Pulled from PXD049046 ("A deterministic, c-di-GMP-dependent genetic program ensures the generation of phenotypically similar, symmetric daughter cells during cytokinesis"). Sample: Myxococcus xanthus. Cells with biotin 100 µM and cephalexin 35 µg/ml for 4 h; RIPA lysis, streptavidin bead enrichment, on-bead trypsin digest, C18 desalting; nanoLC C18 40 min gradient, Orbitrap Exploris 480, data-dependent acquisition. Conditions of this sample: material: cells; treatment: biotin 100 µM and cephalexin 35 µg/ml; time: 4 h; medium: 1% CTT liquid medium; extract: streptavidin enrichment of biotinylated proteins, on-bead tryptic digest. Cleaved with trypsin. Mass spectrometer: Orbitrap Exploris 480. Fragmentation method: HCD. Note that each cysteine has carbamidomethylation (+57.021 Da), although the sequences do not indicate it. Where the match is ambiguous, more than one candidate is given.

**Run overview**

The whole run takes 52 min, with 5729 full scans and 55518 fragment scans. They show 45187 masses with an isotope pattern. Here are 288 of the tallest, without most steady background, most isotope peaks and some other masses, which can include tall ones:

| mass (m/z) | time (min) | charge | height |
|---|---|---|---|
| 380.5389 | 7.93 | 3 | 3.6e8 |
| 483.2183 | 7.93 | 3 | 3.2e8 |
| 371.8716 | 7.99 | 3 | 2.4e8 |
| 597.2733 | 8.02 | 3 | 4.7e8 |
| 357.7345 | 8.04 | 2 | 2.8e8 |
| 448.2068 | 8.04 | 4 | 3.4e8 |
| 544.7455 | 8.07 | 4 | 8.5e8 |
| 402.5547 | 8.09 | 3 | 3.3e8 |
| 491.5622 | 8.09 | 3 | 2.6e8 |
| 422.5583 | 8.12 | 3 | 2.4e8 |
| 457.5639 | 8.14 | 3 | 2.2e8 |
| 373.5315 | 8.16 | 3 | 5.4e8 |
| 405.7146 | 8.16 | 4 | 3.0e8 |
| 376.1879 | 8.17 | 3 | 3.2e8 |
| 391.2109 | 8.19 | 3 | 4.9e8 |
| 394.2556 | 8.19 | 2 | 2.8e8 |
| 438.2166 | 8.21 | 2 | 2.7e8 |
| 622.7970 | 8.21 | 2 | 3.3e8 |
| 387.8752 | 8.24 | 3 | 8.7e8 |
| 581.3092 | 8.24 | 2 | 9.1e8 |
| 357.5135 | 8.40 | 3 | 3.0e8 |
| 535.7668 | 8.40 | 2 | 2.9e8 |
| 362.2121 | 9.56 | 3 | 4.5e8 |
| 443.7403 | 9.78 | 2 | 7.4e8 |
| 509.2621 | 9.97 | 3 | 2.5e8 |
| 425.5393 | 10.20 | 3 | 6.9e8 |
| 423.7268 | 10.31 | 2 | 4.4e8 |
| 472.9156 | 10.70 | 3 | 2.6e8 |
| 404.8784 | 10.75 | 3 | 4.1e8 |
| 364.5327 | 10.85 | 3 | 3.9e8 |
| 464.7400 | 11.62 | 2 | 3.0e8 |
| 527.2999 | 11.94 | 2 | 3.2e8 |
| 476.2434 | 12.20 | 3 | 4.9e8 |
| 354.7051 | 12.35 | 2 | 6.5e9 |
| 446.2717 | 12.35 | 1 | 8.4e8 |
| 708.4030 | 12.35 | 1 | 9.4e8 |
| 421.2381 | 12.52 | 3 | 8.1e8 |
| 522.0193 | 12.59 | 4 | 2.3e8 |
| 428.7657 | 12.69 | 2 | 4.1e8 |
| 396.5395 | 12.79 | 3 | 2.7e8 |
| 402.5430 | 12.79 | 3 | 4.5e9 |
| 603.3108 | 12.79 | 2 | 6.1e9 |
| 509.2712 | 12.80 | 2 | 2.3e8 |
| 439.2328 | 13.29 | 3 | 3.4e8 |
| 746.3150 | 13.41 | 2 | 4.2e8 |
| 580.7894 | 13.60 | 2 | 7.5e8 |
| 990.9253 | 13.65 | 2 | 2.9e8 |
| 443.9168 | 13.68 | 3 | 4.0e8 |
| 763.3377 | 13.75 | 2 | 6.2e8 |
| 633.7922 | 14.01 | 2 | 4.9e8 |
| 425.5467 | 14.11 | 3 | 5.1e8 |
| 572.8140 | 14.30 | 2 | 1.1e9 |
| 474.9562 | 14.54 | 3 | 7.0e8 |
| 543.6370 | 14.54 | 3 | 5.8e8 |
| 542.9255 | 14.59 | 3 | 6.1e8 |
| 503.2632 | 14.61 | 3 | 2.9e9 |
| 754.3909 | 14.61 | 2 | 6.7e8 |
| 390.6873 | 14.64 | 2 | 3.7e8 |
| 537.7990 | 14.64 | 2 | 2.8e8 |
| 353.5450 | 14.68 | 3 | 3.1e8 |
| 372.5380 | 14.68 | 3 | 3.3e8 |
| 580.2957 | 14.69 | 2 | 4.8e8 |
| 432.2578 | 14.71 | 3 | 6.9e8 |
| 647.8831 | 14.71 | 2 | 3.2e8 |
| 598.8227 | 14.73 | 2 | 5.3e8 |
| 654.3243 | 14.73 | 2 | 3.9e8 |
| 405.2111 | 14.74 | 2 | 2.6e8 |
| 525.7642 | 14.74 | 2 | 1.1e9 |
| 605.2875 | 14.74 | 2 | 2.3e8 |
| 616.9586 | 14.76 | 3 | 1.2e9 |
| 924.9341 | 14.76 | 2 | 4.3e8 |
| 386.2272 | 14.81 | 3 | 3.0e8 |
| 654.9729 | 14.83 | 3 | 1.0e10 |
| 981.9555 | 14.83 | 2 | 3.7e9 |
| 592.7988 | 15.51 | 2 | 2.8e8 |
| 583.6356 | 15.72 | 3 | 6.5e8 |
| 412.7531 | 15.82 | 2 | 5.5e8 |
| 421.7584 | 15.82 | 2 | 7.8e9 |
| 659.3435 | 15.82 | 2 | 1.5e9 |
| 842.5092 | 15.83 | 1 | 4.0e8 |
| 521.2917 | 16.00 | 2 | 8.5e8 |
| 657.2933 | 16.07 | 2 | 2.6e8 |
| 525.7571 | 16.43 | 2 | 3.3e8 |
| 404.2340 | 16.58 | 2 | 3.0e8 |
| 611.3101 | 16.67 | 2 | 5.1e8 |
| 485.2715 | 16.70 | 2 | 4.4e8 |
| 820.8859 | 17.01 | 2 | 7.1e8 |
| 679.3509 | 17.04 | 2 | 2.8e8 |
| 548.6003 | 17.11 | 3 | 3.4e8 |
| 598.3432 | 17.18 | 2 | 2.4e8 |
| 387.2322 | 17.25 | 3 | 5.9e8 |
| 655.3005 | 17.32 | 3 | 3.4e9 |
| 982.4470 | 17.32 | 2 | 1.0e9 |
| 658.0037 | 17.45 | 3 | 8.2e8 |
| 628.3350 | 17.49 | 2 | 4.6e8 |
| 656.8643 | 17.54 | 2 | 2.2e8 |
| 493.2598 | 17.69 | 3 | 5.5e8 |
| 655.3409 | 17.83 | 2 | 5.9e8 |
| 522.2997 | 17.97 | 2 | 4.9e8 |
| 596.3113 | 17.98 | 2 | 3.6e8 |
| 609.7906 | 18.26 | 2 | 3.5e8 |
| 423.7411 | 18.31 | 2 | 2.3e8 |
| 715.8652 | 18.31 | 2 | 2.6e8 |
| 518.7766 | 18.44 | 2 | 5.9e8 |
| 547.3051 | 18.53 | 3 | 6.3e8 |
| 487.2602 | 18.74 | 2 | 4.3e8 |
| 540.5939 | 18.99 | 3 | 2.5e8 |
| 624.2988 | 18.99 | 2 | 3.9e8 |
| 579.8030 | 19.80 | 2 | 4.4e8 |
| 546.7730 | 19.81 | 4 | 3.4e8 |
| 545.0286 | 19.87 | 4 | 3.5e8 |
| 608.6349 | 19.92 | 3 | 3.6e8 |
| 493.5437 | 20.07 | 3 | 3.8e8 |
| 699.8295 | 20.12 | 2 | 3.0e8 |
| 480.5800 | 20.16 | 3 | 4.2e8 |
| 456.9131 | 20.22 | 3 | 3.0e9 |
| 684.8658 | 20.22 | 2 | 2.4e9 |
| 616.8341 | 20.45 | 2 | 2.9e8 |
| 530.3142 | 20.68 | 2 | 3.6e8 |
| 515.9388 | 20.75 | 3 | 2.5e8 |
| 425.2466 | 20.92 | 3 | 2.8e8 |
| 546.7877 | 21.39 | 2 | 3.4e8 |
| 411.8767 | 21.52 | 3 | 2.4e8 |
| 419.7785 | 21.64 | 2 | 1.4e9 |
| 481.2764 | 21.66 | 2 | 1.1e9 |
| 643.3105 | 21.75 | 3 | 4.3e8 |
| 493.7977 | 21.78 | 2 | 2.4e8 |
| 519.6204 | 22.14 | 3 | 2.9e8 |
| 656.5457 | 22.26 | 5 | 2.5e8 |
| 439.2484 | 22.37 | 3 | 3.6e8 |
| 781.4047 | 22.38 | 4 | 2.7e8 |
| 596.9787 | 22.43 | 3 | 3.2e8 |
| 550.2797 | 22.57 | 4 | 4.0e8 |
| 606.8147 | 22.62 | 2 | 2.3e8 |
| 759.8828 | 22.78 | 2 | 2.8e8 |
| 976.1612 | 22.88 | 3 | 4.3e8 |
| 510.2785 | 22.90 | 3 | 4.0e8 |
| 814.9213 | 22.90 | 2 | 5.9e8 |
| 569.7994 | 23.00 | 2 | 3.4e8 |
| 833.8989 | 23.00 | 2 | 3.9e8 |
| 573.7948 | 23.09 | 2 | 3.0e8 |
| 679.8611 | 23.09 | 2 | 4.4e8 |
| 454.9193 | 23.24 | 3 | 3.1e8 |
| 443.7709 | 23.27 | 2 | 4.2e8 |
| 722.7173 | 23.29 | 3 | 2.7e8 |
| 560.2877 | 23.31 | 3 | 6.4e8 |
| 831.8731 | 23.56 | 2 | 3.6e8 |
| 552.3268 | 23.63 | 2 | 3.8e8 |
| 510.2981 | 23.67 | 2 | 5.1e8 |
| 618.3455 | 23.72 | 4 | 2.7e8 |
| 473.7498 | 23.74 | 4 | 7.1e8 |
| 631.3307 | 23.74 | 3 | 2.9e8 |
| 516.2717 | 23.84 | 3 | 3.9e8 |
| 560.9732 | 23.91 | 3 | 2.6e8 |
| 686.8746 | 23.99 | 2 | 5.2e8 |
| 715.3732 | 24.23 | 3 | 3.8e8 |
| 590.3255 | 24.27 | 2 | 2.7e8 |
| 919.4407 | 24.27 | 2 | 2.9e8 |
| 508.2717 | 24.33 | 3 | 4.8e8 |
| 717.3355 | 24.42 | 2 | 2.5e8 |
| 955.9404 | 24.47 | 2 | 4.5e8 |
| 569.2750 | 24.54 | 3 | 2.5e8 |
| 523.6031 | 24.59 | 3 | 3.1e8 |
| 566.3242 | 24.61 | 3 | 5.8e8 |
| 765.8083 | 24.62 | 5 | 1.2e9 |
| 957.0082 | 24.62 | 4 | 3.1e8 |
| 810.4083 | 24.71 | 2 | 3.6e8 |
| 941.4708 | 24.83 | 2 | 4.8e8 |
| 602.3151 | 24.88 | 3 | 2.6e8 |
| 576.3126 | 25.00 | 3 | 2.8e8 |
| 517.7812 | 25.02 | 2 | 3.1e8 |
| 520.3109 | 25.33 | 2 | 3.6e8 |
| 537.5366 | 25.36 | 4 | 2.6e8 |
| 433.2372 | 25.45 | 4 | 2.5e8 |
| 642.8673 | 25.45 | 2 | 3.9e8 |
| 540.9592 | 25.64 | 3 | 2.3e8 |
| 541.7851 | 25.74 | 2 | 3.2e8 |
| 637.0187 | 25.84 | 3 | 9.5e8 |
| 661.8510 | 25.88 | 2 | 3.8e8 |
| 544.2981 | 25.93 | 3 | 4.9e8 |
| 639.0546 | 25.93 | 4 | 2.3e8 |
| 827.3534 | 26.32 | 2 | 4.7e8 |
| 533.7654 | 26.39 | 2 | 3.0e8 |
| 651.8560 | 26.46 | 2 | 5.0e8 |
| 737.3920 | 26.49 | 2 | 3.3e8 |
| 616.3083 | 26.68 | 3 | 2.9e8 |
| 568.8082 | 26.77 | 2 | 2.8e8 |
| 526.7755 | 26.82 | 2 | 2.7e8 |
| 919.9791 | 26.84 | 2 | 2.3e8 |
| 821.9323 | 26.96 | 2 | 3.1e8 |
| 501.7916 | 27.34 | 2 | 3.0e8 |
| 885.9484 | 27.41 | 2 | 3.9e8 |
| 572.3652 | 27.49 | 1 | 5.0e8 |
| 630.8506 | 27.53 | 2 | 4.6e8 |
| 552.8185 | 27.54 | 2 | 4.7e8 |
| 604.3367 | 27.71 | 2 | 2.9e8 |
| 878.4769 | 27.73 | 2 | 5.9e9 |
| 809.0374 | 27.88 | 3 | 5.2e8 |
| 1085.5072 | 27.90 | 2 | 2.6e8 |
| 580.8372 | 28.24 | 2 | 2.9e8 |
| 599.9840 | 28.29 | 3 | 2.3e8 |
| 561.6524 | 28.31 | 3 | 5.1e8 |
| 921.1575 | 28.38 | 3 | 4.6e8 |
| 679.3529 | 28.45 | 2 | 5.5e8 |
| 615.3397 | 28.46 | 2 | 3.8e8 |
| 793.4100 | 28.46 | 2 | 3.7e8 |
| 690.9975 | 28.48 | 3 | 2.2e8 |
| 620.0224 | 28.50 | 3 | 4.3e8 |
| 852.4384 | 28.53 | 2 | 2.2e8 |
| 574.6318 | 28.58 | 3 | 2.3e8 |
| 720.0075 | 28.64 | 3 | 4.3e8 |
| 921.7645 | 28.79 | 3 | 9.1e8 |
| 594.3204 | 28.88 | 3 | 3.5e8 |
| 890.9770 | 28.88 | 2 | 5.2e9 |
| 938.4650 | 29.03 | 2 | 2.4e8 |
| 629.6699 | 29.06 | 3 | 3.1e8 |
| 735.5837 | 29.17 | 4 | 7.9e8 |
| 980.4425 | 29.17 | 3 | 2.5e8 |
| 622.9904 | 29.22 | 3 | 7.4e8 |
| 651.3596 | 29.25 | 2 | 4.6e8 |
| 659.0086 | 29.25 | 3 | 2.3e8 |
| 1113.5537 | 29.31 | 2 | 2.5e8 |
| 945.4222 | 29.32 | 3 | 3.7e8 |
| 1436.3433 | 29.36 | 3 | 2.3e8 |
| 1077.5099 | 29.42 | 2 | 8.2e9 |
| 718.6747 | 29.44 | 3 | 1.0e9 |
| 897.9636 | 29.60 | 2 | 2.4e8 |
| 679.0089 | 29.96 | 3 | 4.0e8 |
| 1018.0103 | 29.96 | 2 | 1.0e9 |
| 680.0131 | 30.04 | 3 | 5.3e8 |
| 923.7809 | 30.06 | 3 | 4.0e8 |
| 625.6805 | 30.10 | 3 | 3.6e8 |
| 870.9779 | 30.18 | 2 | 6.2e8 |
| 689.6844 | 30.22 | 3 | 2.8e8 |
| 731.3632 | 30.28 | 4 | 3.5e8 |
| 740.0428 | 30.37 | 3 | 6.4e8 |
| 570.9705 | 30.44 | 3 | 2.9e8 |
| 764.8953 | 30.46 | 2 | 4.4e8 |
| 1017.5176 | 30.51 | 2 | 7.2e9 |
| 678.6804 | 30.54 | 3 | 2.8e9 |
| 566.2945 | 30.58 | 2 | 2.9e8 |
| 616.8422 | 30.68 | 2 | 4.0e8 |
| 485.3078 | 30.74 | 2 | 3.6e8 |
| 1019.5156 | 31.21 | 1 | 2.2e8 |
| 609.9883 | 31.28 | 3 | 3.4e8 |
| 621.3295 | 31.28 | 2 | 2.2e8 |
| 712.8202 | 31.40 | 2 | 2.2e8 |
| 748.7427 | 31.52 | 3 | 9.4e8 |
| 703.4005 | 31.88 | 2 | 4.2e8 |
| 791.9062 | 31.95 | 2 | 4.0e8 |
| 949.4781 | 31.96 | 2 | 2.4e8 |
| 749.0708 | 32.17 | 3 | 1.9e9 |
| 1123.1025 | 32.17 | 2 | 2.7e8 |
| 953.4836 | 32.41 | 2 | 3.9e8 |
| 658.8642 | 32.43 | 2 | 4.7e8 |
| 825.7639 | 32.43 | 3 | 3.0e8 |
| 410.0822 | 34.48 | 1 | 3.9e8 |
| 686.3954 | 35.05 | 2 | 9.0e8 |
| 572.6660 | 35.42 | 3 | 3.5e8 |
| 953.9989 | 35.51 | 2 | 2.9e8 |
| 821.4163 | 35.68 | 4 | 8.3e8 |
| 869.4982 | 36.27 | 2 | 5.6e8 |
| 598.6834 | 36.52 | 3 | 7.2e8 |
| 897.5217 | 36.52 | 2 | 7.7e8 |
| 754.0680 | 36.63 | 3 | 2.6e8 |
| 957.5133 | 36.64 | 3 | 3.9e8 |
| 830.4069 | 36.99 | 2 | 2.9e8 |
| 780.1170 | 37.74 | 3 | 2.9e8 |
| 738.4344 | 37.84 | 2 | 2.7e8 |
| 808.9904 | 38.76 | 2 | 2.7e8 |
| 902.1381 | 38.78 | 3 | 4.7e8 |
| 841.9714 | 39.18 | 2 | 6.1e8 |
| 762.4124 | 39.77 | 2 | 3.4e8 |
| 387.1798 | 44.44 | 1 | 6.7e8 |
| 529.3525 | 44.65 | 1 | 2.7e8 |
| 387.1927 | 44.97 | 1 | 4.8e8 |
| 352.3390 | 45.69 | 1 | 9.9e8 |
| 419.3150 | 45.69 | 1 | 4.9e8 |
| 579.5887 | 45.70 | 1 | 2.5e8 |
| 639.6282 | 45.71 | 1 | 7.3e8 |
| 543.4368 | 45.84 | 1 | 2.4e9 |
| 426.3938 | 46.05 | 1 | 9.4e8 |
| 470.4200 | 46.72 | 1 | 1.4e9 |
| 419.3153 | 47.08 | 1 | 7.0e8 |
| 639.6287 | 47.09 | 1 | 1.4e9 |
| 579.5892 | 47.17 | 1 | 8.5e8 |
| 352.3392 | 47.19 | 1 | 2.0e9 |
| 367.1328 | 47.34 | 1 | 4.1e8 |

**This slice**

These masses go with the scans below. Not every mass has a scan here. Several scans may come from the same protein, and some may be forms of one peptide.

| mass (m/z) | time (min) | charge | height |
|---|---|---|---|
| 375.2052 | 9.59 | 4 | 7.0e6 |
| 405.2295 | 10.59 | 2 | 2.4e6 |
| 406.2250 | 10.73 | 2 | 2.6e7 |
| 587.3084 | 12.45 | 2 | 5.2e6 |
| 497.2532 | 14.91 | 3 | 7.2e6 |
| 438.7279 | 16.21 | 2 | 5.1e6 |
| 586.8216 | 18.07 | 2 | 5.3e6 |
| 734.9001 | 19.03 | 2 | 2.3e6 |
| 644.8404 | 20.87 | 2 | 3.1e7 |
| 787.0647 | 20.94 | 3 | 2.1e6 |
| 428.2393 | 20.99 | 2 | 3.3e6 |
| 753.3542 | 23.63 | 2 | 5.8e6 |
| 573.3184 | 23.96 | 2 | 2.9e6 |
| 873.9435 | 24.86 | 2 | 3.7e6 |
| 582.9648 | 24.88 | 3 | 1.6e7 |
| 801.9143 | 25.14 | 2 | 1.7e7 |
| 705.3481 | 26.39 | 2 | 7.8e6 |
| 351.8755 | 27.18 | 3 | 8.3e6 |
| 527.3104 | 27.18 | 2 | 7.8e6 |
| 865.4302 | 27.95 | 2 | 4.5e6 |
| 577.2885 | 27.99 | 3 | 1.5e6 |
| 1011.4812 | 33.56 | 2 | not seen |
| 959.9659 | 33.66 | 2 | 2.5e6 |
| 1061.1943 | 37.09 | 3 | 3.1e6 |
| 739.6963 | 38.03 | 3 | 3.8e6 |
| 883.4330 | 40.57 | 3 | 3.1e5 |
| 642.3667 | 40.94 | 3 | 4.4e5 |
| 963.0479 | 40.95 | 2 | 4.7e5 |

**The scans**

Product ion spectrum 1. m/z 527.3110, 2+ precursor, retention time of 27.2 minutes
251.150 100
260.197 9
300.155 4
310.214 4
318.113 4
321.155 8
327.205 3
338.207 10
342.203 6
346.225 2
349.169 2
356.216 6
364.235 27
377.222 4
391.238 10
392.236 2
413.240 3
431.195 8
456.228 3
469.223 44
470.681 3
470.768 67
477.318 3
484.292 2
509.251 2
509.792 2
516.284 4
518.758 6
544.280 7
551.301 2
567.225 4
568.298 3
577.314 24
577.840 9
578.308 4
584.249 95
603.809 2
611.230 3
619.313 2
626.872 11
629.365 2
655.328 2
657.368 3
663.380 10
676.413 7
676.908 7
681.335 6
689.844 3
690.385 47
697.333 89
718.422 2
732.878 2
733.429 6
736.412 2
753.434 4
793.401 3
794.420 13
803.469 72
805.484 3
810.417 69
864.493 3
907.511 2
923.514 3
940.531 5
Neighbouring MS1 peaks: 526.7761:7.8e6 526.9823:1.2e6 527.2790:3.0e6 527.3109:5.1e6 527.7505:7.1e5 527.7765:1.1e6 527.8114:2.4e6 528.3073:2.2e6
Marked peaks: {"y2": 260.197, "y3": 391.238, "y6": 690.385, "y7": 803.469, "y8": 940.531, "y8++": 470.768, "b2": 251.150, "b3": 364.235, "b4": 477.318, "b6": 663.380, "b7": 794.420, "b8": 907.511, "b3-H2O": 346.225, "internal-LGE": 300.155, "internal-GEM": 318.113, "internal-ILGE": 413.240, "internal-LGEM": 431.195}
Top candidate: LHILGEMLK
Match confidence: confident, 99%
Source protein: Polyribonucleotide nucleotidyltransferase (pnp, Q1DAM1)
Further peaks fit a co-eluting peptide: ELLLDMYR/2 at m/z 526.78, with b3 356.216, y3 469.223, y4 584.249, y5 697.333, y6 810.417

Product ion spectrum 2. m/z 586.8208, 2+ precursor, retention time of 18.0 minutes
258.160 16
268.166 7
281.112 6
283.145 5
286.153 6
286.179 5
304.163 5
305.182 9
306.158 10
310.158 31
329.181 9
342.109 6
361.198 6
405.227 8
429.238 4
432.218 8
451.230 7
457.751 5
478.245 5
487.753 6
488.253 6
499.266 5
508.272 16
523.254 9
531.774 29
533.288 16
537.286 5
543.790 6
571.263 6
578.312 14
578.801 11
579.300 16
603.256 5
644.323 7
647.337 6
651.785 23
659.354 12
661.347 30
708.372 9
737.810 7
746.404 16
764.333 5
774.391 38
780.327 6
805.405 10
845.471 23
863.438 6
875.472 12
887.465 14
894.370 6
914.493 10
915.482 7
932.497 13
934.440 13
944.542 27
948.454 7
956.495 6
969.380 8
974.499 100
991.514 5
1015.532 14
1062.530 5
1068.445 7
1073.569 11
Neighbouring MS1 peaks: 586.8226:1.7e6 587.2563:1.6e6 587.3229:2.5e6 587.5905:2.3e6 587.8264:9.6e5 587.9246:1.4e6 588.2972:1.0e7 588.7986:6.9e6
Marked peaks: {"y3": 305.182, "y4": 659.354, "y5": 774.391, "y6": 887.465, "y7": 974.499, "y7++": 487.753, "y8": 1073.569, "y8++": 537.286, "b3": 286.179, "y7-H2O": 956.495, "b3-H2O": 268.166, "parent-NH3++": 578.312, "y7++ isotope": 488.253}
Top candidate: VVSIDK(bio)TGK
Match confidence: fairly confident, 85%
Source protein: Polyribonucleotide nucleotidyltransferase (pnp, Q1DAM1)

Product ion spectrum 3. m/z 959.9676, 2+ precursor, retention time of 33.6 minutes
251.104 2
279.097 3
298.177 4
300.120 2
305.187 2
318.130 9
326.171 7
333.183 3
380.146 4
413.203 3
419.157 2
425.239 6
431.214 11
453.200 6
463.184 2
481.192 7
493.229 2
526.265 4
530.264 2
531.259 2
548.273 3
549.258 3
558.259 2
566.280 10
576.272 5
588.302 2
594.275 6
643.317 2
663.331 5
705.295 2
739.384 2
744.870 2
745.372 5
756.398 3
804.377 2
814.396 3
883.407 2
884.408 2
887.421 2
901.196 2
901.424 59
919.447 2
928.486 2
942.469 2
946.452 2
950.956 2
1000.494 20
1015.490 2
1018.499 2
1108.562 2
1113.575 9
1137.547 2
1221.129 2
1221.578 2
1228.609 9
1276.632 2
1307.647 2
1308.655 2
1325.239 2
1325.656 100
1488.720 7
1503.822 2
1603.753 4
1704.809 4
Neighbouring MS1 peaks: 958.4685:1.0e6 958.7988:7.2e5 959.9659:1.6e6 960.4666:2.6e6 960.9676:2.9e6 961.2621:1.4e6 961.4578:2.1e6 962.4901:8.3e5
Marked peaks: {"y4": 526.265, "y6": 804.377, "y7": 901.424, "y8": 1000.494, "y9": 1113.575, "y10": 1228.609, "y11": 1325.656, "y11++": 663.331, "y12": 1488.720, "y12++": 744.870, "y13": 1603.753, "y14": 1704.809, "b4": 431.214, "b5": 594.275, "b8": 919.447, "b9": 1018.499, "y7-H2O": 883.407, "y7-NH3": 884.408, "y11-H2O": 1307.647, "y11-NH3": 1308.655, "b3-H2O": 298.177, "b4-H2O": 413.203, "b5-H2O": 576.272, "a5": 566.280, "parent-H2O++": 950.956, "internal-YS": 251.104, "internal-DY": 279.097, "internal-TTD-H2O": 300.120, "internal-TTD": 318.130, "internal-PDI": 326.171, "internal-TDY": 380.146, "internal-PDIV": 425.239, "internal-TTDY": 481.192}
Top candidate: ITTDYPDIVPFMTYSR
Match confidence: confident, 99%
Source protein: Peptidase, M3 (Thimet oligopeptidase) family (MXAN_5836, Q1D050)

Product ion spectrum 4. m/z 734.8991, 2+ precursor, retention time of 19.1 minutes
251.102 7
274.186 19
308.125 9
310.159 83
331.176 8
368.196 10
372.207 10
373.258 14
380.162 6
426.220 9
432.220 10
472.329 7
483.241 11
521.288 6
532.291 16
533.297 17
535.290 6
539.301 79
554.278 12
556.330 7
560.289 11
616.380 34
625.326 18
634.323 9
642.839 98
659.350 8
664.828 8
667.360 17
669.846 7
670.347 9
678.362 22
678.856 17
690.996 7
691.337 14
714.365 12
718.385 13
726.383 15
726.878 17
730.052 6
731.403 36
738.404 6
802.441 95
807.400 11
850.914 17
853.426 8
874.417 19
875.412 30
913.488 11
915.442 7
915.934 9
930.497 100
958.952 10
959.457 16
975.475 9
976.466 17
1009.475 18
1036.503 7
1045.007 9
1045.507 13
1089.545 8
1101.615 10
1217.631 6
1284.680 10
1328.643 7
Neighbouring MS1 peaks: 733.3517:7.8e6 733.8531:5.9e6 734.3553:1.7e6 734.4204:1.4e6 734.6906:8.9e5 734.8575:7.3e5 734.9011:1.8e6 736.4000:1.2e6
Marked peaks: {"y2": 274.186, "y3": 373.258, "y4": 472.329, "y6": 616.380, "y7": 731.403, "y8": 802.441, "y9": 930.497, "y10": 1284.680, "y10++": 642.839, "y11++": 678.362, "b3": 539.301, "b4": 667.360, "b5": 738.404, "b6": 853.426, "y7-NH3": 714.365, "y9-NH3": 913.488, "y10-NH3++": 634.323, "y11-NH3++": 669.846, "b3-H2O": 521.288, "parent-NH3++": 726.383, "internal-AK(bio)": 426.220, "internal-K(bio)Q": 483.241, "internal-AK(bio)Q": 554.278, "y11-NH3++ isotope": 670.347}
Top candidate: LAK(bio)QADGSVVVR
Match confidence: fairly confident, 90%
Source protein: Polyribonucleotide nucleotidyltransferase (pnp, Q1DAM1)

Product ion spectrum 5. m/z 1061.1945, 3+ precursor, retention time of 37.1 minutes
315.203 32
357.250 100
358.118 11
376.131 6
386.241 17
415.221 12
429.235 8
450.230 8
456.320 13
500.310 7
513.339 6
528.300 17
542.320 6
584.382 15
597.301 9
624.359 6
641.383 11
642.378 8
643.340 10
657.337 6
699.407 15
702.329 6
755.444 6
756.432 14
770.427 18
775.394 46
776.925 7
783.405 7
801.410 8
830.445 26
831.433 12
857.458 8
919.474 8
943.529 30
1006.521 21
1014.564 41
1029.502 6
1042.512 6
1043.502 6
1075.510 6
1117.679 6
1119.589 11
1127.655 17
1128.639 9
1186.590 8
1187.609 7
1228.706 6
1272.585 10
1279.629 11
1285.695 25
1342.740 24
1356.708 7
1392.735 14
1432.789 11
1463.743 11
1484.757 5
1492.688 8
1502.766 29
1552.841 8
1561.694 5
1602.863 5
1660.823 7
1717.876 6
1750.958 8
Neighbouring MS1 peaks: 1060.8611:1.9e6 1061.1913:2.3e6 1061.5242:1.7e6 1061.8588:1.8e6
Marked peaks: {"y3": 357.250, "y4": 456.320, "y5": 513.339, "y6": 584.382, "y7": 699.407, "y8": 830.445, "y9": 943.529, "y10": 1014.564, "y11": 1127.655, "y12": 1228.706, "y13": 1285.695, "y14": 1342.740, "y15": 1502.766, "y16++": 801.410, "b4": 415.221, "b5": 528.300, "b6": 641.383, "b7": 770.427, "b8": 857.458, "b10": 1029.502, "b15": 1492.688, "y15-H2O": 1484.757, "b13-H2O": 1272.585, "b16-H2O": 1561.694, "a5": 500.310, "internal-CGGT": 376.131, "internal-SDIL": 429.235}
Top candidate: LVSDILESN(deam)GSSSMASVCGGTLALMDAGVPLK as its M+1 isotope
Match confidence: leaning, 75%
Other contenders: LVSDILESNGSSSMASVCGGTLALMDAGVPLK as its M+2 isotope [doubtful, 15%]
The 1 Da shift has two readings: isotope or deamidation.
Source protein: Polyribonucleotide nucleotidyltransferase (pnp, Q1DAM1)

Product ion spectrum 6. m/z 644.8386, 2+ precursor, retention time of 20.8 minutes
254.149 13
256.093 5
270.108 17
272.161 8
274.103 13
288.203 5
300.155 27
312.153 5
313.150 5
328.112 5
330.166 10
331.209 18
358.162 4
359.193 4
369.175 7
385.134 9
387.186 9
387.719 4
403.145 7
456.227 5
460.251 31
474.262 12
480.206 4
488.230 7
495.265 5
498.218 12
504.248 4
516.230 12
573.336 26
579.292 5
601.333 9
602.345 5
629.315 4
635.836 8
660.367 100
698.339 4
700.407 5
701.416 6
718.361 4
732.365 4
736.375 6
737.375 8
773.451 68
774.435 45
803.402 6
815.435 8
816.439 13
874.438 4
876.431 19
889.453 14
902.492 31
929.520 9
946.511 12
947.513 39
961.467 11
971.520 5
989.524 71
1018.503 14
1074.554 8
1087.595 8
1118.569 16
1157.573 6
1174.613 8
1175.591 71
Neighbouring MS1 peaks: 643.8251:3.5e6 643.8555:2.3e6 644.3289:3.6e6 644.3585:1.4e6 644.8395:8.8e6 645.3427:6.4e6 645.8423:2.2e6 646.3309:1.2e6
Marked peaks: {"y3": 331.209, "y4": 460.251, "y5": 573.336, "y6": 660.367, "y7": 773.451, "y8": 902.492, "y9": 989.524, "y9++": 495.265, "y10": 1118.569, "y11": 1175.591, "b3": 300.155, "b4": 387.186, "b5": 516.230, "b6": 629.315, "y9-H2O": 971.520, "y11-H2O": 1157.573, "y11-H2O++": 579.292, "b4-H2O": 369.175, "b5-H2O": 498.218, "b7-H2O": 698.339, "a3": 272.161, "a4": 359.193, "parent-H2O++": 635.836, "internal-GES-H2O": 256.093, "internal-GES": 274.103, "internal-SEL-H2O": 312.153, "internal-SEL": 330.166, "internal-GESE": 403.145}
Top candidate: IGESELSIEVGR
Match confidence: confident, 99%
Source protein: Polyribonucleotide nucleotidyltransferase (pnp, Q1DAM1)

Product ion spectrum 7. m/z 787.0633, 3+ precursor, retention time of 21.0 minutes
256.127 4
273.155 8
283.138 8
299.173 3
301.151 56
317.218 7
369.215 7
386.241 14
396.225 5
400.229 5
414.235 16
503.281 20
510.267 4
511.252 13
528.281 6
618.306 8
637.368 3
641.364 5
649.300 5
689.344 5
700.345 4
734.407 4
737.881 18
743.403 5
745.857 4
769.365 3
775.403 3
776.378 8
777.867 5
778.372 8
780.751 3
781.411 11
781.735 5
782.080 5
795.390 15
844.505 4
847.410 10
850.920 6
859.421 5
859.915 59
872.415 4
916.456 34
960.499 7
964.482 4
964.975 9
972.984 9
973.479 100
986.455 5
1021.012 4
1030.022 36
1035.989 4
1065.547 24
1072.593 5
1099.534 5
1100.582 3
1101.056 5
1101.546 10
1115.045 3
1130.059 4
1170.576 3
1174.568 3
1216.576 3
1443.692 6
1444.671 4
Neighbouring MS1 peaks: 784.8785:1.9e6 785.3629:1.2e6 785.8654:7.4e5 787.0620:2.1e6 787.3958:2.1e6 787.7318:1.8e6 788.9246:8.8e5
Marked peaks: {"y3": 317.218, "y5": 503.281, "y6": 618.306, "y7": 689.344, "y8": 776.378, "y9": 847.410, "y10": 960.499, "y15++": 737.881, "y16++": 795.390, "y17++": 859.915, "y18++": 916.456, "y19++": 973.479, "y20++": 1030.022, "y21++": 1065.547, "y22++": 1101.056, "b4": 301.151, "b5": 414.235, "b6": 528.281, "b7": 641.364, "b14++": 700.345, "y17-H2O++": 850.920, "y19-H2O++": 964.482, "y19-NH3++": 964.975, "y20-H2O++": 1021.012, "b4-H2O": 283.138, "b5-H2O": 396.225, "b6-H2O": 510.267, "b6-NH3": 511.252, "a4": 273.155, "a5": 386.241, "internal-AIN": 299.173, "internal-SGRV": 400.229}
Top candidate: TGAAINIEDSGRVDIASAN(deam)GEAVK
Match confidence: confident, 99%
Source protein: Polyribonucleotide nucleotidyltransferase (pnp, Q1DAM1)

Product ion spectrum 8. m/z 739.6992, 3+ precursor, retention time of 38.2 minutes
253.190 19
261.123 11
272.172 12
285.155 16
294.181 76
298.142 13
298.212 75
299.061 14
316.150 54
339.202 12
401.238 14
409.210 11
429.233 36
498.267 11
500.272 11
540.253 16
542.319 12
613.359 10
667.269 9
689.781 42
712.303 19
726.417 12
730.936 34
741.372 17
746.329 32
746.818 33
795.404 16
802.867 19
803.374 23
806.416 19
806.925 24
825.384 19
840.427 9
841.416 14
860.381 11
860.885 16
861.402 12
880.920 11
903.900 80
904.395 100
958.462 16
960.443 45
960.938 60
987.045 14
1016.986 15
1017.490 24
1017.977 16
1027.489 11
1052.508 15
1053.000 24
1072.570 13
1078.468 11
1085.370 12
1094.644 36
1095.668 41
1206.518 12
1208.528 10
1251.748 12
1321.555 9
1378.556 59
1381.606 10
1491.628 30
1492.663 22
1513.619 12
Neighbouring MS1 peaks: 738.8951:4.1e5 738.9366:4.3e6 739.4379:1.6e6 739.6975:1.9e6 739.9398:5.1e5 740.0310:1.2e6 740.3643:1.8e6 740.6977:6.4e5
Marked peaks: {"y2": 294.181, "y3": 409.210, "y4": 540.253, "y6": 712.303, "y7": 825.384, "y10": 1206.518, "y11": 1321.555, "y12": 1378.556, "y12++": 689.781, "y13": 1491.628, "y13++": 746.329, "y14++": 802.867, "y15++": 860.381, "y16++": 903.900, "y17++": 960.443, "y18++": 1016.986, "y19++": 1052.508, "b3": 298.212, "b6": 613.359, "internal-LSD-H2O": 298.142, "internal-LSD": 316.150, "y14++ isotope": 803.374, "y15++ isotope": 860.885, "y16++ isotope": 904.395, "y17++ isotope": 960.938, "y18++ isotope": 1017.490}
Top candidate: IAILSDILGDEDHLGDMDFK
Match confidence: confident, 99%
Source protein: Polyribonucleotide nucleotidyltransferase (pnp, Q1DAM1)

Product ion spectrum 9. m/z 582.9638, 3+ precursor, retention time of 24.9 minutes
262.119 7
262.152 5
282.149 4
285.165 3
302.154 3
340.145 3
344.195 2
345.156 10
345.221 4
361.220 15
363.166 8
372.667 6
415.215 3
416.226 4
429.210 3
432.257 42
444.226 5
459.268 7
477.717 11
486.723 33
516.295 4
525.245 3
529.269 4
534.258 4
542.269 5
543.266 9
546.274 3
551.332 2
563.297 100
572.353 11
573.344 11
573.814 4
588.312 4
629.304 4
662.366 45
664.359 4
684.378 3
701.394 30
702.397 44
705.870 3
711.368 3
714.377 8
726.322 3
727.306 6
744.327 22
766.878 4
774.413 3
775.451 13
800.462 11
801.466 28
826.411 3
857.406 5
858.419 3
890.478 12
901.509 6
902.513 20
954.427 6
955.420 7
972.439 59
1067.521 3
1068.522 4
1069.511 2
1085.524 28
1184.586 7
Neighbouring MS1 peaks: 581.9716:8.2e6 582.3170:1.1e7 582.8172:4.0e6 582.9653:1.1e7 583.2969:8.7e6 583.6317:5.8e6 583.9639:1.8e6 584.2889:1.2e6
Marked peaks: {"y2": 262.152, "y3": 361.220, "y4": 432.257, "y5": 563.297, "y5++": 282.149, "y6": 662.366, "y7": 775.451, "y8": 890.478, "b2": 285.165, "b4": 542.269, "b5": 629.304, "b6": 744.327, "b6++": 372.667, "b7": 857.406, "b7++": 429.210, "b8": 972.439, "b8++": 486.723, "b9": 1085.524, "b9++": 543.266, "b10": 1184.586, "y3-NH3": 344.195, "y5-NH3": 546.274, "b4-NH3": 525.245, "b6-H2O": 726.322, "b6-NH3": 727.306, "b8-H2O": 954.427, "b8-NH3": 955.420, "b8-H2O++": 477.717, "b9-H2O": 1067.521, "b9-H2O++": 534.258, "internal-VMA": 302.154}
Top candidate: QREQSDLDLVMAVSR
Match confidence: confident, 99%
Source protein: Polyribonucleotide nucleotidyltransferase (pnp, Q1DAM1)
Further peaks fit a co-eluting peptide: GGFTVELNGIR/2 at m/z 581.81, with b3 262.119, b4 363.166, y4 459.268, y5 572.353, y6 701.394, y7 800.462, y8 901.509

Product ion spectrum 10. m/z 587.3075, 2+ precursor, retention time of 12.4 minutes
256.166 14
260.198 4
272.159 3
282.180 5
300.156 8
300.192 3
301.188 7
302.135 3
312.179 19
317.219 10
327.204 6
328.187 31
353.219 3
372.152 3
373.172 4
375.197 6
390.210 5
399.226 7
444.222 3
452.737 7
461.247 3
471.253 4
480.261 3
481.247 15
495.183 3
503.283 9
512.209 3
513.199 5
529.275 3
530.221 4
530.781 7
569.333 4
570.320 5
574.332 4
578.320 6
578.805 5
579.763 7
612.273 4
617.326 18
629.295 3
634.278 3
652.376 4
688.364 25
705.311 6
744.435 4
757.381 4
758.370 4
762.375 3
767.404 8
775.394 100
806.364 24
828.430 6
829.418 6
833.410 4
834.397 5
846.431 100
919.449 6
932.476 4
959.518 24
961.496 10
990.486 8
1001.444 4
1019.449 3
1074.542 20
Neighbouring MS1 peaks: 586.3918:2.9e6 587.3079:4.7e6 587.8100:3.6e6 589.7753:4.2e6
Marked peaks: {"y3": 317.219, "y5": 503.283, "y6": 617.326, "y7": 688.364, "y8": 775.394, "y9": 846.431, "y10": 959.518, "y10++": 480.261, "y11": 1074.542, "b3": 328.187, "b4": 399.226, "y8-H2O": 757.381, "y8-NH3": 758.370, "y10-H2O++": 471.253, "a3": 300.192, "internal-IAS": 272.159, "internal-DIA": 300.156, "internal-ANGE": 372.152}
Top candidate: VDIASANGEAVK
Match confidence: confident, 99%
Source protein: Polyribonucleotide nucleotidyltransferase (pnp, Q1DAM1)

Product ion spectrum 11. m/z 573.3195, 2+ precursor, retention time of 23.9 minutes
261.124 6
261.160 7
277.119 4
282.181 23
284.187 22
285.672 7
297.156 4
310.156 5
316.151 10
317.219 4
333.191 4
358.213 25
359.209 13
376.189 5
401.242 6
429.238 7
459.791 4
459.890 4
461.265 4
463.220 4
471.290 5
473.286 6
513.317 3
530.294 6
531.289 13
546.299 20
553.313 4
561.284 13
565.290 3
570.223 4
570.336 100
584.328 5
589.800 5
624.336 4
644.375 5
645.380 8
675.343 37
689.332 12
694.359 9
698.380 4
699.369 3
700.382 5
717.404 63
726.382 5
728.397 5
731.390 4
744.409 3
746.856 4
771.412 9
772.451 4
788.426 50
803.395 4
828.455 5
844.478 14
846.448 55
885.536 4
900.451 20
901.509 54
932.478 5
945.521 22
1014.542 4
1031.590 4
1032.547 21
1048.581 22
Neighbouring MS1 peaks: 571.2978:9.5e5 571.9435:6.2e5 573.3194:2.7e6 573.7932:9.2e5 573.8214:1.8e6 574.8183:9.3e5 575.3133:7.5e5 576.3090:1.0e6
Marked peaks: {"y5": 473.286, "y6": 570.336, "y6++": 285.672, "y7": 717.404, "y7++": 359.209, "y8": 846.448, "y9": 945.521, "y10": 1032.547, "b4": 429.238, "y6-NH3": 553.313, "y7-NH3": 700.382, "y10-H2O": 1014.542, "b3-H2O": 282.181, "b7-H2O": 726.382, "a4": 401.242, "internal-EF": 277.119, "internal-PAAG": 297.156, "internal-SVE": 316.151, "internal-SVEF": 463.220}
Top candidate: LSVEFPAAGVR
Match confidence: confident, 99%
Source protein: histidine kinase (MXAN_6953, Q1CX05)
Further peaks fit a co-eluting peptide: FVEFYGSGLK/2 at m/z 573.79, with y3 317.219, b3 376.189, y6 624.336, y8 900.451

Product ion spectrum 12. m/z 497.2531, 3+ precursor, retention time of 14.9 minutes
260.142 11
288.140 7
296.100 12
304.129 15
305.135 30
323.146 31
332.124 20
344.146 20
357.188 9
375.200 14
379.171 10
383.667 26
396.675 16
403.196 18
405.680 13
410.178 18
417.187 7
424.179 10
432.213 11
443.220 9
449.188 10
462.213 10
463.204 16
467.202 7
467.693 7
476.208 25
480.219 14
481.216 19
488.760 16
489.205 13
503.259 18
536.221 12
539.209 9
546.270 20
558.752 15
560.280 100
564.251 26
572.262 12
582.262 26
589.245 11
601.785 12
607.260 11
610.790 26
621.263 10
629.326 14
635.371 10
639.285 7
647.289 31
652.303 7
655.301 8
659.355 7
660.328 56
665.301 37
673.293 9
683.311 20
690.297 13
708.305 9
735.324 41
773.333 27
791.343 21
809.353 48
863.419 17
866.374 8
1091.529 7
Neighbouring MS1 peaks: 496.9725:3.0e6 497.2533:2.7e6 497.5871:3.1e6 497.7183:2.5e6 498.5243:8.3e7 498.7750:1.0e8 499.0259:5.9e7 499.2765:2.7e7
Marked peaks: {"y3": 443.220, "y4": 572.262, "y5": 735.324, "y6": 863.419, "y6++": 432.213, "y7++": 488.760, "y8": 1091.529, "y8++": 546.270, "y9++": 610.790, "y10++": 660.328, "y9-H2O++": 601.785}
Top candidate: AVVEDLKYEHMR
Match confidence: confident, 99%
Source protein: Polyribonucleotide nucleotidyltransferase (pnp, Q1DAM1)

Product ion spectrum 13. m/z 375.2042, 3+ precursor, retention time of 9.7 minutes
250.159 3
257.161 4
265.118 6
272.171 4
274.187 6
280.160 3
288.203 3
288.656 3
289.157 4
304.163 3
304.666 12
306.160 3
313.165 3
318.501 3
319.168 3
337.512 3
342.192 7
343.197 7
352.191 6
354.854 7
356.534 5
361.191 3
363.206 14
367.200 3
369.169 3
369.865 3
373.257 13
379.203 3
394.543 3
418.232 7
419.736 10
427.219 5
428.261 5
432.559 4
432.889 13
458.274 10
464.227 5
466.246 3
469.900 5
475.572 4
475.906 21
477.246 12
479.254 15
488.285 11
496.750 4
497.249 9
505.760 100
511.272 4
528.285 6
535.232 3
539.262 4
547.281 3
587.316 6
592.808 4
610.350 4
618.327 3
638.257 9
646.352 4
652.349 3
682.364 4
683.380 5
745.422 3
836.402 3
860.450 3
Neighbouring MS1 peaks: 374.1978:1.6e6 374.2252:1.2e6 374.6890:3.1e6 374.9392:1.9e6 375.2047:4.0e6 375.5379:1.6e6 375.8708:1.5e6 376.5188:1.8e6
Marked peaks: {"y2": 274.187, "y3": 373.257, "y4": 488.285, "y6": 682.364, "y7++": 419.736, "y7+++": 280.160, "y8++": 477.246, "y8+++": 318.501, "y9++": 505.760, "y9+++": 337.512, "y2-NH3": 257.161, "y9-H2O++": 496.750, "y9-NH3++": 497.249, "b9-H2O++": 466.246}
Top candidate: IGDRGHDVVR
Match confidence: confident, 99%
Source protein: Polyribonucleotide nucleotidyltransferase (pnp, Q1DAM1)

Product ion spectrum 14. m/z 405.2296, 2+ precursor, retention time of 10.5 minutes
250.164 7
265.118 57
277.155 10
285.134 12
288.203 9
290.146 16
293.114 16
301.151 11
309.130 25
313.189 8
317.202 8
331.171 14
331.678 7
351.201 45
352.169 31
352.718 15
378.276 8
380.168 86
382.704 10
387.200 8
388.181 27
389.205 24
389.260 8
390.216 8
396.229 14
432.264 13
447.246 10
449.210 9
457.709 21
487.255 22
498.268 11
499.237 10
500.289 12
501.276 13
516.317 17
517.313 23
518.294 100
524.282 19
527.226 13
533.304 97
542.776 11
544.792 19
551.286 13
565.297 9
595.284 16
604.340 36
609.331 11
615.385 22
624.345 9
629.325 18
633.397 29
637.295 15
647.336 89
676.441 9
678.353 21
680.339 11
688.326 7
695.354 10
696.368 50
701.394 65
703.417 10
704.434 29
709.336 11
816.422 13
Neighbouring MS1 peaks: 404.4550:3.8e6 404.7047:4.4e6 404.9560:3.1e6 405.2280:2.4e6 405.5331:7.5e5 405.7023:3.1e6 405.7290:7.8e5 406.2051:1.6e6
Marked peaks: {"y4": 432.264, "y5": 533.304, "y6": 696.368, "b2": 277.155, "y6-H2O": 678.353, "parent-H2O++": 396.229}
Top candidate: IYTGTVR
Match confidence: fairly confident, 90%
Source protein: Polyribonucleotide nucleotidyltransferase (pnp, Q1DAM1)
Further peaks fit a co-eluting peptide: HGGGAFSGKDPSKVDR/4 at m/z 404.46, with y2 290.146, b4 309.130, b5 380.168, y4 517.313, y5 604.340, y6 701.394, y7 816.422

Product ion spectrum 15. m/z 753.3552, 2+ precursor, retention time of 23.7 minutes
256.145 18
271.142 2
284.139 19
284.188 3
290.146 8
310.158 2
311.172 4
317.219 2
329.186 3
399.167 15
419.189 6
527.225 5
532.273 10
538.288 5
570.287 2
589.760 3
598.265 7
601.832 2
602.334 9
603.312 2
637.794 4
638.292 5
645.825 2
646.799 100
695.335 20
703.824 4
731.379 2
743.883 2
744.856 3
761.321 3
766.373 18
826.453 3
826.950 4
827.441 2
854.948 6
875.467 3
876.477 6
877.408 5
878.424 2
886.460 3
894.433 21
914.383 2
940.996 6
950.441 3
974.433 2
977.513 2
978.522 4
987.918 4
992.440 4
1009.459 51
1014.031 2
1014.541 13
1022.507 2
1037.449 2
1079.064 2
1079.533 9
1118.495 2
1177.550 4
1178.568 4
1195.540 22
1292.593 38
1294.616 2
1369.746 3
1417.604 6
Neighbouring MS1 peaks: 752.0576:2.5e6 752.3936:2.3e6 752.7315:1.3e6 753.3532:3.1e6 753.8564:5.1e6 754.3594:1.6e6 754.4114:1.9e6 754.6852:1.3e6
Marked peaks: {"y2": 290.146, "y3": 419.189, "y4": 532.273, "y5": 695.335, "y6": 766.373, "y7": 894.433, "y8": 1009.459, "y9": 1195.540, "y10": 1292.593, "y10++": 646.799, "y11++": 703.824, "b3": 311.172, "b8": 974.433, "y7-NH3": 877.408, "y8-NH3": 992.440, "y9-NH3++": 589.760, "y10-H2O++": 637.794, "y10-NH3++": 638.292, "internal-PW-CO": 256.145, "internal-PW": 284.139, "internal-PWD": 399.167, "internal-PWDQ": 527.225, "internal-PWDQA": 598.265, "internal-PWDQAY": 761.321}
Top candidate: VNPWDQAYLEDR
Match confidence: confident, 99%
Source protein: Peptidase, M3 (Thimet oligopeptidase) family (MXAN_5836, Q1D050)

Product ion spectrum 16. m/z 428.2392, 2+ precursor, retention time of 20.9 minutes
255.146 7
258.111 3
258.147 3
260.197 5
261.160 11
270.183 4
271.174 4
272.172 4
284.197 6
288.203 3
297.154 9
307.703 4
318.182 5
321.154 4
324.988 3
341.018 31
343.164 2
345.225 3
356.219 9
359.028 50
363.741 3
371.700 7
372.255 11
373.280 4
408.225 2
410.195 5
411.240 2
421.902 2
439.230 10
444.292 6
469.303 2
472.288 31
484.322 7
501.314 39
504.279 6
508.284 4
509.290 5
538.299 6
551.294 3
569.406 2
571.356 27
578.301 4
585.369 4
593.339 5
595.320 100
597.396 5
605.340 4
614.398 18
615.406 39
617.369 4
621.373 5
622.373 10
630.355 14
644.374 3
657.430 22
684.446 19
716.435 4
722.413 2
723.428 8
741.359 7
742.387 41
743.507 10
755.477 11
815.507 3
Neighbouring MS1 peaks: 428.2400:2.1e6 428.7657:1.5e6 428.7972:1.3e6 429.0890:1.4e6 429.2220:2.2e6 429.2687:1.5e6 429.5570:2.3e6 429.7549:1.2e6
Marked peaks: {"y3": 439.230, "y4": 538.299, "y5": 595.320, "y6": 742.387, "y6++": 371.700, "b2": 261.160, "b3": 318.182, "y2-NH3": 321.154, "internal-GVT": 258.147}
Top candidate: LFGVTYR
Match confidence: fairly confident, 95%
Source protein: Peptidase, M3 (Thimet oligopeptidase) family (MXAN_5836, Q1D050)

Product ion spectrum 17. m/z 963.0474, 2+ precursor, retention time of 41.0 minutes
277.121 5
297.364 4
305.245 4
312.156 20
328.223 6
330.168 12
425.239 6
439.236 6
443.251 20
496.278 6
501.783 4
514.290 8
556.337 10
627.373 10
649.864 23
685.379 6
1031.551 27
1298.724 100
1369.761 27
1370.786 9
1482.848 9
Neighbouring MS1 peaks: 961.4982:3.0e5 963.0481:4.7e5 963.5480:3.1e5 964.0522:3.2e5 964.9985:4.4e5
Marked peaks: {"y11": 1031.551, "y14": 1298.724, "y14++": 649.864, "y15": 1369.761, "y15++": 685.379, "y16": 1482.848, "b3": 330.168, "b4": 443.251, "b5": 556.337, "b6": 627.373, "b3-H2O": 312.156, "b4-H2O": 425.239, "internal-TLL": 328.223}
Top candidate: DTLLLAPGIGAGALALATMR
Match confidence: fairly confident, 90%
Source protein: Uncharacterized protein (BHS09_20350, A0AAE6G1G0)

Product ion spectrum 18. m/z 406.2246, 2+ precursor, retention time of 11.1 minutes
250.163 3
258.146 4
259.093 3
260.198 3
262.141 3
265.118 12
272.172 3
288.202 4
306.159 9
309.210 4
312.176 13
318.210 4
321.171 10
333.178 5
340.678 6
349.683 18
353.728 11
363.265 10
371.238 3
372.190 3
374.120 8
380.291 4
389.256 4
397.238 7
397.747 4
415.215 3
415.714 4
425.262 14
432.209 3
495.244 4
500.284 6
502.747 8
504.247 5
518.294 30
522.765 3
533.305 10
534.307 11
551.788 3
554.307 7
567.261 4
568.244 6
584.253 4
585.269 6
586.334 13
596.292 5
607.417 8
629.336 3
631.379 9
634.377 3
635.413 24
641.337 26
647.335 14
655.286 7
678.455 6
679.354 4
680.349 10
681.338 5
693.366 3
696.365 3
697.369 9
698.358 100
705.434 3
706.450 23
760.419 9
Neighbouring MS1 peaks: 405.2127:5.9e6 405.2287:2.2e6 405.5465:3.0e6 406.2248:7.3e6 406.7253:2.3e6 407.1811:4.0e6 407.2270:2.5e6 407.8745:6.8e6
Marked peaks: none made
Top candidate: no reliable match

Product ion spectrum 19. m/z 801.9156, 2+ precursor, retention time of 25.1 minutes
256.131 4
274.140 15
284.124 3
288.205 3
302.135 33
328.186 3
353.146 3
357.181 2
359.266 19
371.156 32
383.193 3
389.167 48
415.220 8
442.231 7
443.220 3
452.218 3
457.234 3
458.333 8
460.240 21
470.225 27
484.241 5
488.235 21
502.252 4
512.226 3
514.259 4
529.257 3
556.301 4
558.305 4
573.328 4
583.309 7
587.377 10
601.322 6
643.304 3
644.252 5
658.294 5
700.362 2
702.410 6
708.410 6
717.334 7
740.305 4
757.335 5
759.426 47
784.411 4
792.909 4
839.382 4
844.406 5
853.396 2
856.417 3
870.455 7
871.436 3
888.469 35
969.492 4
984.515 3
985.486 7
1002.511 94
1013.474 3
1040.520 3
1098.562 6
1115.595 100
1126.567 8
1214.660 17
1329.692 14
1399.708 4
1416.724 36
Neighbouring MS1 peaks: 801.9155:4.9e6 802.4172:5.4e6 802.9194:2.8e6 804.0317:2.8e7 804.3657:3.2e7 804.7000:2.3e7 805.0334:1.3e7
Marked peaks: {"y3": 359.266, "y4": 458.333, "y5": 587.377, "y6": 702.410, "y7": 759.426, "y8": 888.469, "y9": 1002.511, "y10": 1115.595, "y10++": 558.305, "y11": 1214.660, "y12": 1329.692, "y13": 1416.724, "b3": 274.140, "b4": 389.167, "b5": 488.235, "b6": 601.322, "b8": 844.406, "y8-H2O": 870.455, "y8-NH3": 871.436, "y9-NH3": 985.486, "y10-NH3": 1098.562, "y13-NH3": 1399.708, "b3-H2O": 256.131, "b4-H2O": 371.156, "b5-H2O": 470.225, "b6-H2O": 583.309, "a5": 460.240, "a6": 573.328, "parent-H2O++": 792.909, "internal-VSD-H2O": 284.124, "internal-VSD": 302.135, "internal-DVL": 328.186, "internal-SDVL": 415.220, "internal-DVLN": 442.231}
Top candidate: SVSDVLNEGDEVLVK
Match confidence: confident, 99%
Source protein: Polyribonucleotide nucleotidyltransferase (pnp, Q1DAM1)

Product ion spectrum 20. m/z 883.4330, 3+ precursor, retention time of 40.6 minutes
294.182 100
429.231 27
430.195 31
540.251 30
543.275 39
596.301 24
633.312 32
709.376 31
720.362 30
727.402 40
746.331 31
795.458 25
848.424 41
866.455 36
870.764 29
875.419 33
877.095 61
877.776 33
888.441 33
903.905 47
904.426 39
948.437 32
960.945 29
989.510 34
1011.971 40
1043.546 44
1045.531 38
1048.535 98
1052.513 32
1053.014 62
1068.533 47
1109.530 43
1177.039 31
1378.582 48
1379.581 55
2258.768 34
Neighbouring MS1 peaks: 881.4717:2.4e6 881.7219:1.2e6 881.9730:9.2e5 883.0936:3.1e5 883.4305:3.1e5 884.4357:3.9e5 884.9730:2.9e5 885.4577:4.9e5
Marked peaks: {"y2": 294.182, "y4": 540.251, "y12": 1378.582, "y13++": 746.331, "y16++": 903.905, "y19++": 1052.513, "b4": 430.195, "b5": 543.275, "b7": 727.402, "b22++": 1177.039, "b6-H2O": 596.301, "b7-H2O": 709.376, "parent-NH3+++": 877.095, "y19++ isotope": 1053.014, "y12 isotope": 1379.581}
Top candidate: EGDKIAILSDILGDEDHLGDMDFK as its M+2 isotope
Match confidence: fairly confident, 90%
Source protein: Polyribonucleotide nucleotidyltransferase (pnp, Q1DAM1)

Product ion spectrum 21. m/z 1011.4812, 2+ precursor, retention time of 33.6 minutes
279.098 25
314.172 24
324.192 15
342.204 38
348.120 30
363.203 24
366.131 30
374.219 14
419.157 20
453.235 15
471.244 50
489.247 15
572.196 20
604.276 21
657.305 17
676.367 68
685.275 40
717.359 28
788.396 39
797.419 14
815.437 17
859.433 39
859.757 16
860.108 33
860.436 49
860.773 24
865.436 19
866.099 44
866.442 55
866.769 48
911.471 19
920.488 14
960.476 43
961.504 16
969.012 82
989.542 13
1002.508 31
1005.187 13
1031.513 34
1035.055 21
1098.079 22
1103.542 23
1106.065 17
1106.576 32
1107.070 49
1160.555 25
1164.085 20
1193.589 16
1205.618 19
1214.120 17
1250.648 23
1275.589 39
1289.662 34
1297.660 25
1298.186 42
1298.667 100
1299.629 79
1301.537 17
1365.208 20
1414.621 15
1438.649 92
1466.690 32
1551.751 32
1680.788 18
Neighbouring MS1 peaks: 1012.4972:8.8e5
Marked peaks: {"y4": 374.219, "y5": 489.247, "y6": 604.276, "y7": 717.359, "y8": 788.396, "y9": 859.433, "y10": 960.476, "y11": 1031.513, "y12": 1160.555, "y13": 1275.589, "y14": 1438.649, "y15": 1551.751, "y16": 1680.788, "b3": 342.204, "b4": 471.244, "b3-H2O": 324.192, "b4-H2O": 453.235, "parent-H2O++": 1002.508}
Top candidate: EVLEIYDEATAALDDAGAR
Match confidence: tentative, 45%
Other contenders: EVLELYDEATAALDDAGAR [tentative, 45%]
Mass alone cannot separate the I and L versions.
Source protein: Peptidase, M3 (Thimet oligopeptidase) family (MXAN_5836, Q1D050)

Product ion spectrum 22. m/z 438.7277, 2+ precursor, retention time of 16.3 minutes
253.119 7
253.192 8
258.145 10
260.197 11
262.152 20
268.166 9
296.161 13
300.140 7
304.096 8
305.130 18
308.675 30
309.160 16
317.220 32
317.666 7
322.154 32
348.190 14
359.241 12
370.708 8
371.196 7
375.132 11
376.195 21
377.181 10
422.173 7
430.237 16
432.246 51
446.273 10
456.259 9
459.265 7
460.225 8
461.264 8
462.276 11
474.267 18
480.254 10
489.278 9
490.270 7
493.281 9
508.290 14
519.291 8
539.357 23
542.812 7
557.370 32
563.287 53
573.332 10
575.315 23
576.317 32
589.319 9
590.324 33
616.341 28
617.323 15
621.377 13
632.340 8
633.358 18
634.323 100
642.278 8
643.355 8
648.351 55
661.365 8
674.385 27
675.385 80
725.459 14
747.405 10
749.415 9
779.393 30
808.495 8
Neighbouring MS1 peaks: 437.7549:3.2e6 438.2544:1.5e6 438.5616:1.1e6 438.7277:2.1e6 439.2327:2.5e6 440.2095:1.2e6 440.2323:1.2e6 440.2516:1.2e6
Marked peaks: {"y2": 260.197, "y3": 317.220, "y4": 432.246, "y5": 563.287, "y6": 634.323, "y6++": 317.666, "y7": 747.405, "b3-H2O": 296.161, "internal-MDG": 304.096, "internal-AMDG": 375.132}
Top candidate: ELAMDGIK
Match confidence: confident, 99%
Source protein: Polyribonucleotide nucleotidyltransferase (pnp, Q1DAM1)

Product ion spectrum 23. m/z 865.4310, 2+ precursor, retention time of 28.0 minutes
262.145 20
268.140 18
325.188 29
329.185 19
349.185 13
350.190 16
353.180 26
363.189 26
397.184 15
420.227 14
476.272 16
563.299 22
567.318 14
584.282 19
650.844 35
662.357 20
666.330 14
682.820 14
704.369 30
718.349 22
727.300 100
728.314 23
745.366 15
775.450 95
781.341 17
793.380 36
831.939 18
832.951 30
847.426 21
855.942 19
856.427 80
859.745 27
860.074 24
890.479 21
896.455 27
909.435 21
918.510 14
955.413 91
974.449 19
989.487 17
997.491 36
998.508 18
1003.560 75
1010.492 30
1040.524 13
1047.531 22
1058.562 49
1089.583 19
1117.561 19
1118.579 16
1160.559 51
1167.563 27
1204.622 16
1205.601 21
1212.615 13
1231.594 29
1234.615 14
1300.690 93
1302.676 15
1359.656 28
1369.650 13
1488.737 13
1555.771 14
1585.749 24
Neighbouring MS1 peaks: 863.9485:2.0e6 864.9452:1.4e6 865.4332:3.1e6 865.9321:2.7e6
Compared with scan 9, this peptide measures about 17.02 Da lighter. Recurring here: that scan's y5, y6, y7 and y8. Moved by the same mass: scan 9's b2 to 268.140, b6 to 727.300, b8 to 955.413, b10 to 1167.563.
Marked peaks: {"y5": 563.299, "y6": 662.357, "y7": 775.450, "y8": 890.479, "y9": 1003.560, "y10": 1118.579, "y11": 1205.601, "b2": 268.140, "b3": 397.184, "b6": 727.300, "b8": 955.413, "b10": 1167.563, "b10++": 584.282, "b12": 1369.650, "b14": 1555.771, "parent-H2O++": 856.427}
Top candidate: (pyro)-QREQSDLDLVMAVSR
Match confidence: confident, 99%
Source protein: Polyribonucleotide nucleotidyltransferase (pnp, Q1DAM1)

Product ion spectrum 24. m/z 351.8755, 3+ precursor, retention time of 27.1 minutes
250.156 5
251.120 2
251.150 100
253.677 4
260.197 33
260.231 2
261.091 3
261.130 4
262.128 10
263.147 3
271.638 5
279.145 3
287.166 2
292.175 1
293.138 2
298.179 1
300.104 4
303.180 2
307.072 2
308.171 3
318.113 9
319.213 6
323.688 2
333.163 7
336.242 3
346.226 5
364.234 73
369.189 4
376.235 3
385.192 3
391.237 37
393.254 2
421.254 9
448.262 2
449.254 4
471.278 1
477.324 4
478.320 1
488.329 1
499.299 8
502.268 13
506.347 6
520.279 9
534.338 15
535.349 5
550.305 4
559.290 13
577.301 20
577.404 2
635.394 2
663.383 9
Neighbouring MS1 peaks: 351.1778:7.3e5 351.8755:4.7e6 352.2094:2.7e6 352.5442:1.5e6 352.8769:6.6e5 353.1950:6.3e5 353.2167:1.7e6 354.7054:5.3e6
The same neutral mass as scan 1, in a different charge state and at about the same time. Recurring here: that scan's b2, b3, b6, y2 and y3.
Marked peaks: {"y2": 260.197, "y3": 391.237, "y4": 520.279, "y5": 577.301, "b2": 251.150, "b3": 364.234, "b5": 534.338, "b6": 663.383, "y4-H2O": 502.268, "y5-H2O": 559.290, "b3-H2O": 346.226, "a3": 336.242, "a5": 506.347, "internal-EM": 261.091, "internal-GEM-H2O": 300.104, "internal-GEM": 318.113, "internal-HILG": 421.254}
Top candidate: LHILGEMLK
Match confidence: confident, 99%
Source protein: Polyribonucleotide nucleotidyltransferase (pnp, Q1DAM1)

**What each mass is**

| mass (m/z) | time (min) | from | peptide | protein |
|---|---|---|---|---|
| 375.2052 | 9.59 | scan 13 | IGDRGHDVVR | pnp |
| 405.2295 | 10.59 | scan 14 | IYTGTVR | pnp |
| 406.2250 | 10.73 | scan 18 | unknown | - |
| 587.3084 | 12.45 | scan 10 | VDIASANGEAVK | pnp |
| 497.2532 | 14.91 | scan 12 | AVVEDLKYEHMR | pnp |
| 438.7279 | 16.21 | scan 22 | ELAMDGIK | pnp |
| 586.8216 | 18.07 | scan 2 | VVSIDK(bio)TGK | pnp |
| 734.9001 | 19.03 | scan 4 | LAK(bio)QADGSVVVR | pnp |
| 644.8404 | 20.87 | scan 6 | IGESELSIEVGR | pnp |
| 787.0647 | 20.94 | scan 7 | TGAAINIEDSGRVDIASAN(deam)GEAVK | pnp |
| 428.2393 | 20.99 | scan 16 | LFGVTYR | Peptidase, M3 (Thimet oligopeptidase) family (Q1D050) |
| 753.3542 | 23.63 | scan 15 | VNPWDQAYLEDR | Peptidase, M3 (Thimet oligopeptidase) family (Q1D050) |
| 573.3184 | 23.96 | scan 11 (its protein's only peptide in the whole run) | LSVEFPAAGVR | histidine kinase (Q1CX05) (rests on one peptide) |
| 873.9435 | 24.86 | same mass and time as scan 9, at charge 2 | QREQSDLDLVMAVSR | pnp |
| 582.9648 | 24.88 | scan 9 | QREQSDLDLVMAVSR | pnp |
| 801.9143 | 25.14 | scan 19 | SVSDVLNEGDEVLVK | pnp |
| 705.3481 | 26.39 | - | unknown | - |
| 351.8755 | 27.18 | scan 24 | LHILGEMLK | pnp |
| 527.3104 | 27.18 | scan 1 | LHILGEMLK | pnp |
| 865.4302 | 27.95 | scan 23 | (pyro)-QREQSDLDLVMAVSR | pnp |
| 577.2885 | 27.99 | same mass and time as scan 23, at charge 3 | (pyro)-QREQSDLDLVMAVSR | pnp |
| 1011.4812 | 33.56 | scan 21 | EVLEIYDEATAALDDAGAR (I or L uncertain) | Peptidase, M3 (Thimet oligopeptidase) family (Q1D050) |
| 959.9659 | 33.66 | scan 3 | ITTDYPDIVPFMTYSR | Peptidase, M3 (Thimet oligopeptidase) family (Q1D050) |
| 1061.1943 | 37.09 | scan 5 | LVSDILESN(deam)GSSSMASVCGGTLALMDAGVPLK as its M+1 isotope (uncertain) | pnp |
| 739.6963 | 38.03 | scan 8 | IAILSDILGDEDHLGDMDFK | pnp |
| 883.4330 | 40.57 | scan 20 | EGDKIAILSDILGDEDHLGDMDFK as its M+2 isotope | pnp |
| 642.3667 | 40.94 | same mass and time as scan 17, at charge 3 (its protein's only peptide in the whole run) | DTLLLAPGIGAGALALATMR | Uncharacterized protein (A0AAE6G1G0) (rests on one peptide) |
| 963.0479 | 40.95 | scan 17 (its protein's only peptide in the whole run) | DTLLLAPGIGAGALALATMR | Uncharacterized protein (A0AAE6G1G0) (rests on one peptide) |

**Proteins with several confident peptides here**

- Scans 1, 2, 4, 5, 6, 7, 8, 9, 10, 12, 13, 14, 19, 20, 22, 23 and 24: 15 peptides of Polyribonucleotide nucleotidyltransferase (pnp, Q1DAM1). These scans cover residues 8-31, 165-179, 245-252, 296-307, 316-325, 427-458, 471-494, 531-539, 583-606, 624-630 and 661-684 of its 722 residues.
- Scans 3, 15, 16 and 21: 4 peptides of Peptidase, M3 (Thimet oligopeptidase) family (MXAN_5836, Q1D050). These scans cover residues 86-104, 236-251, 346-357 and 390-396 of its 687 residues.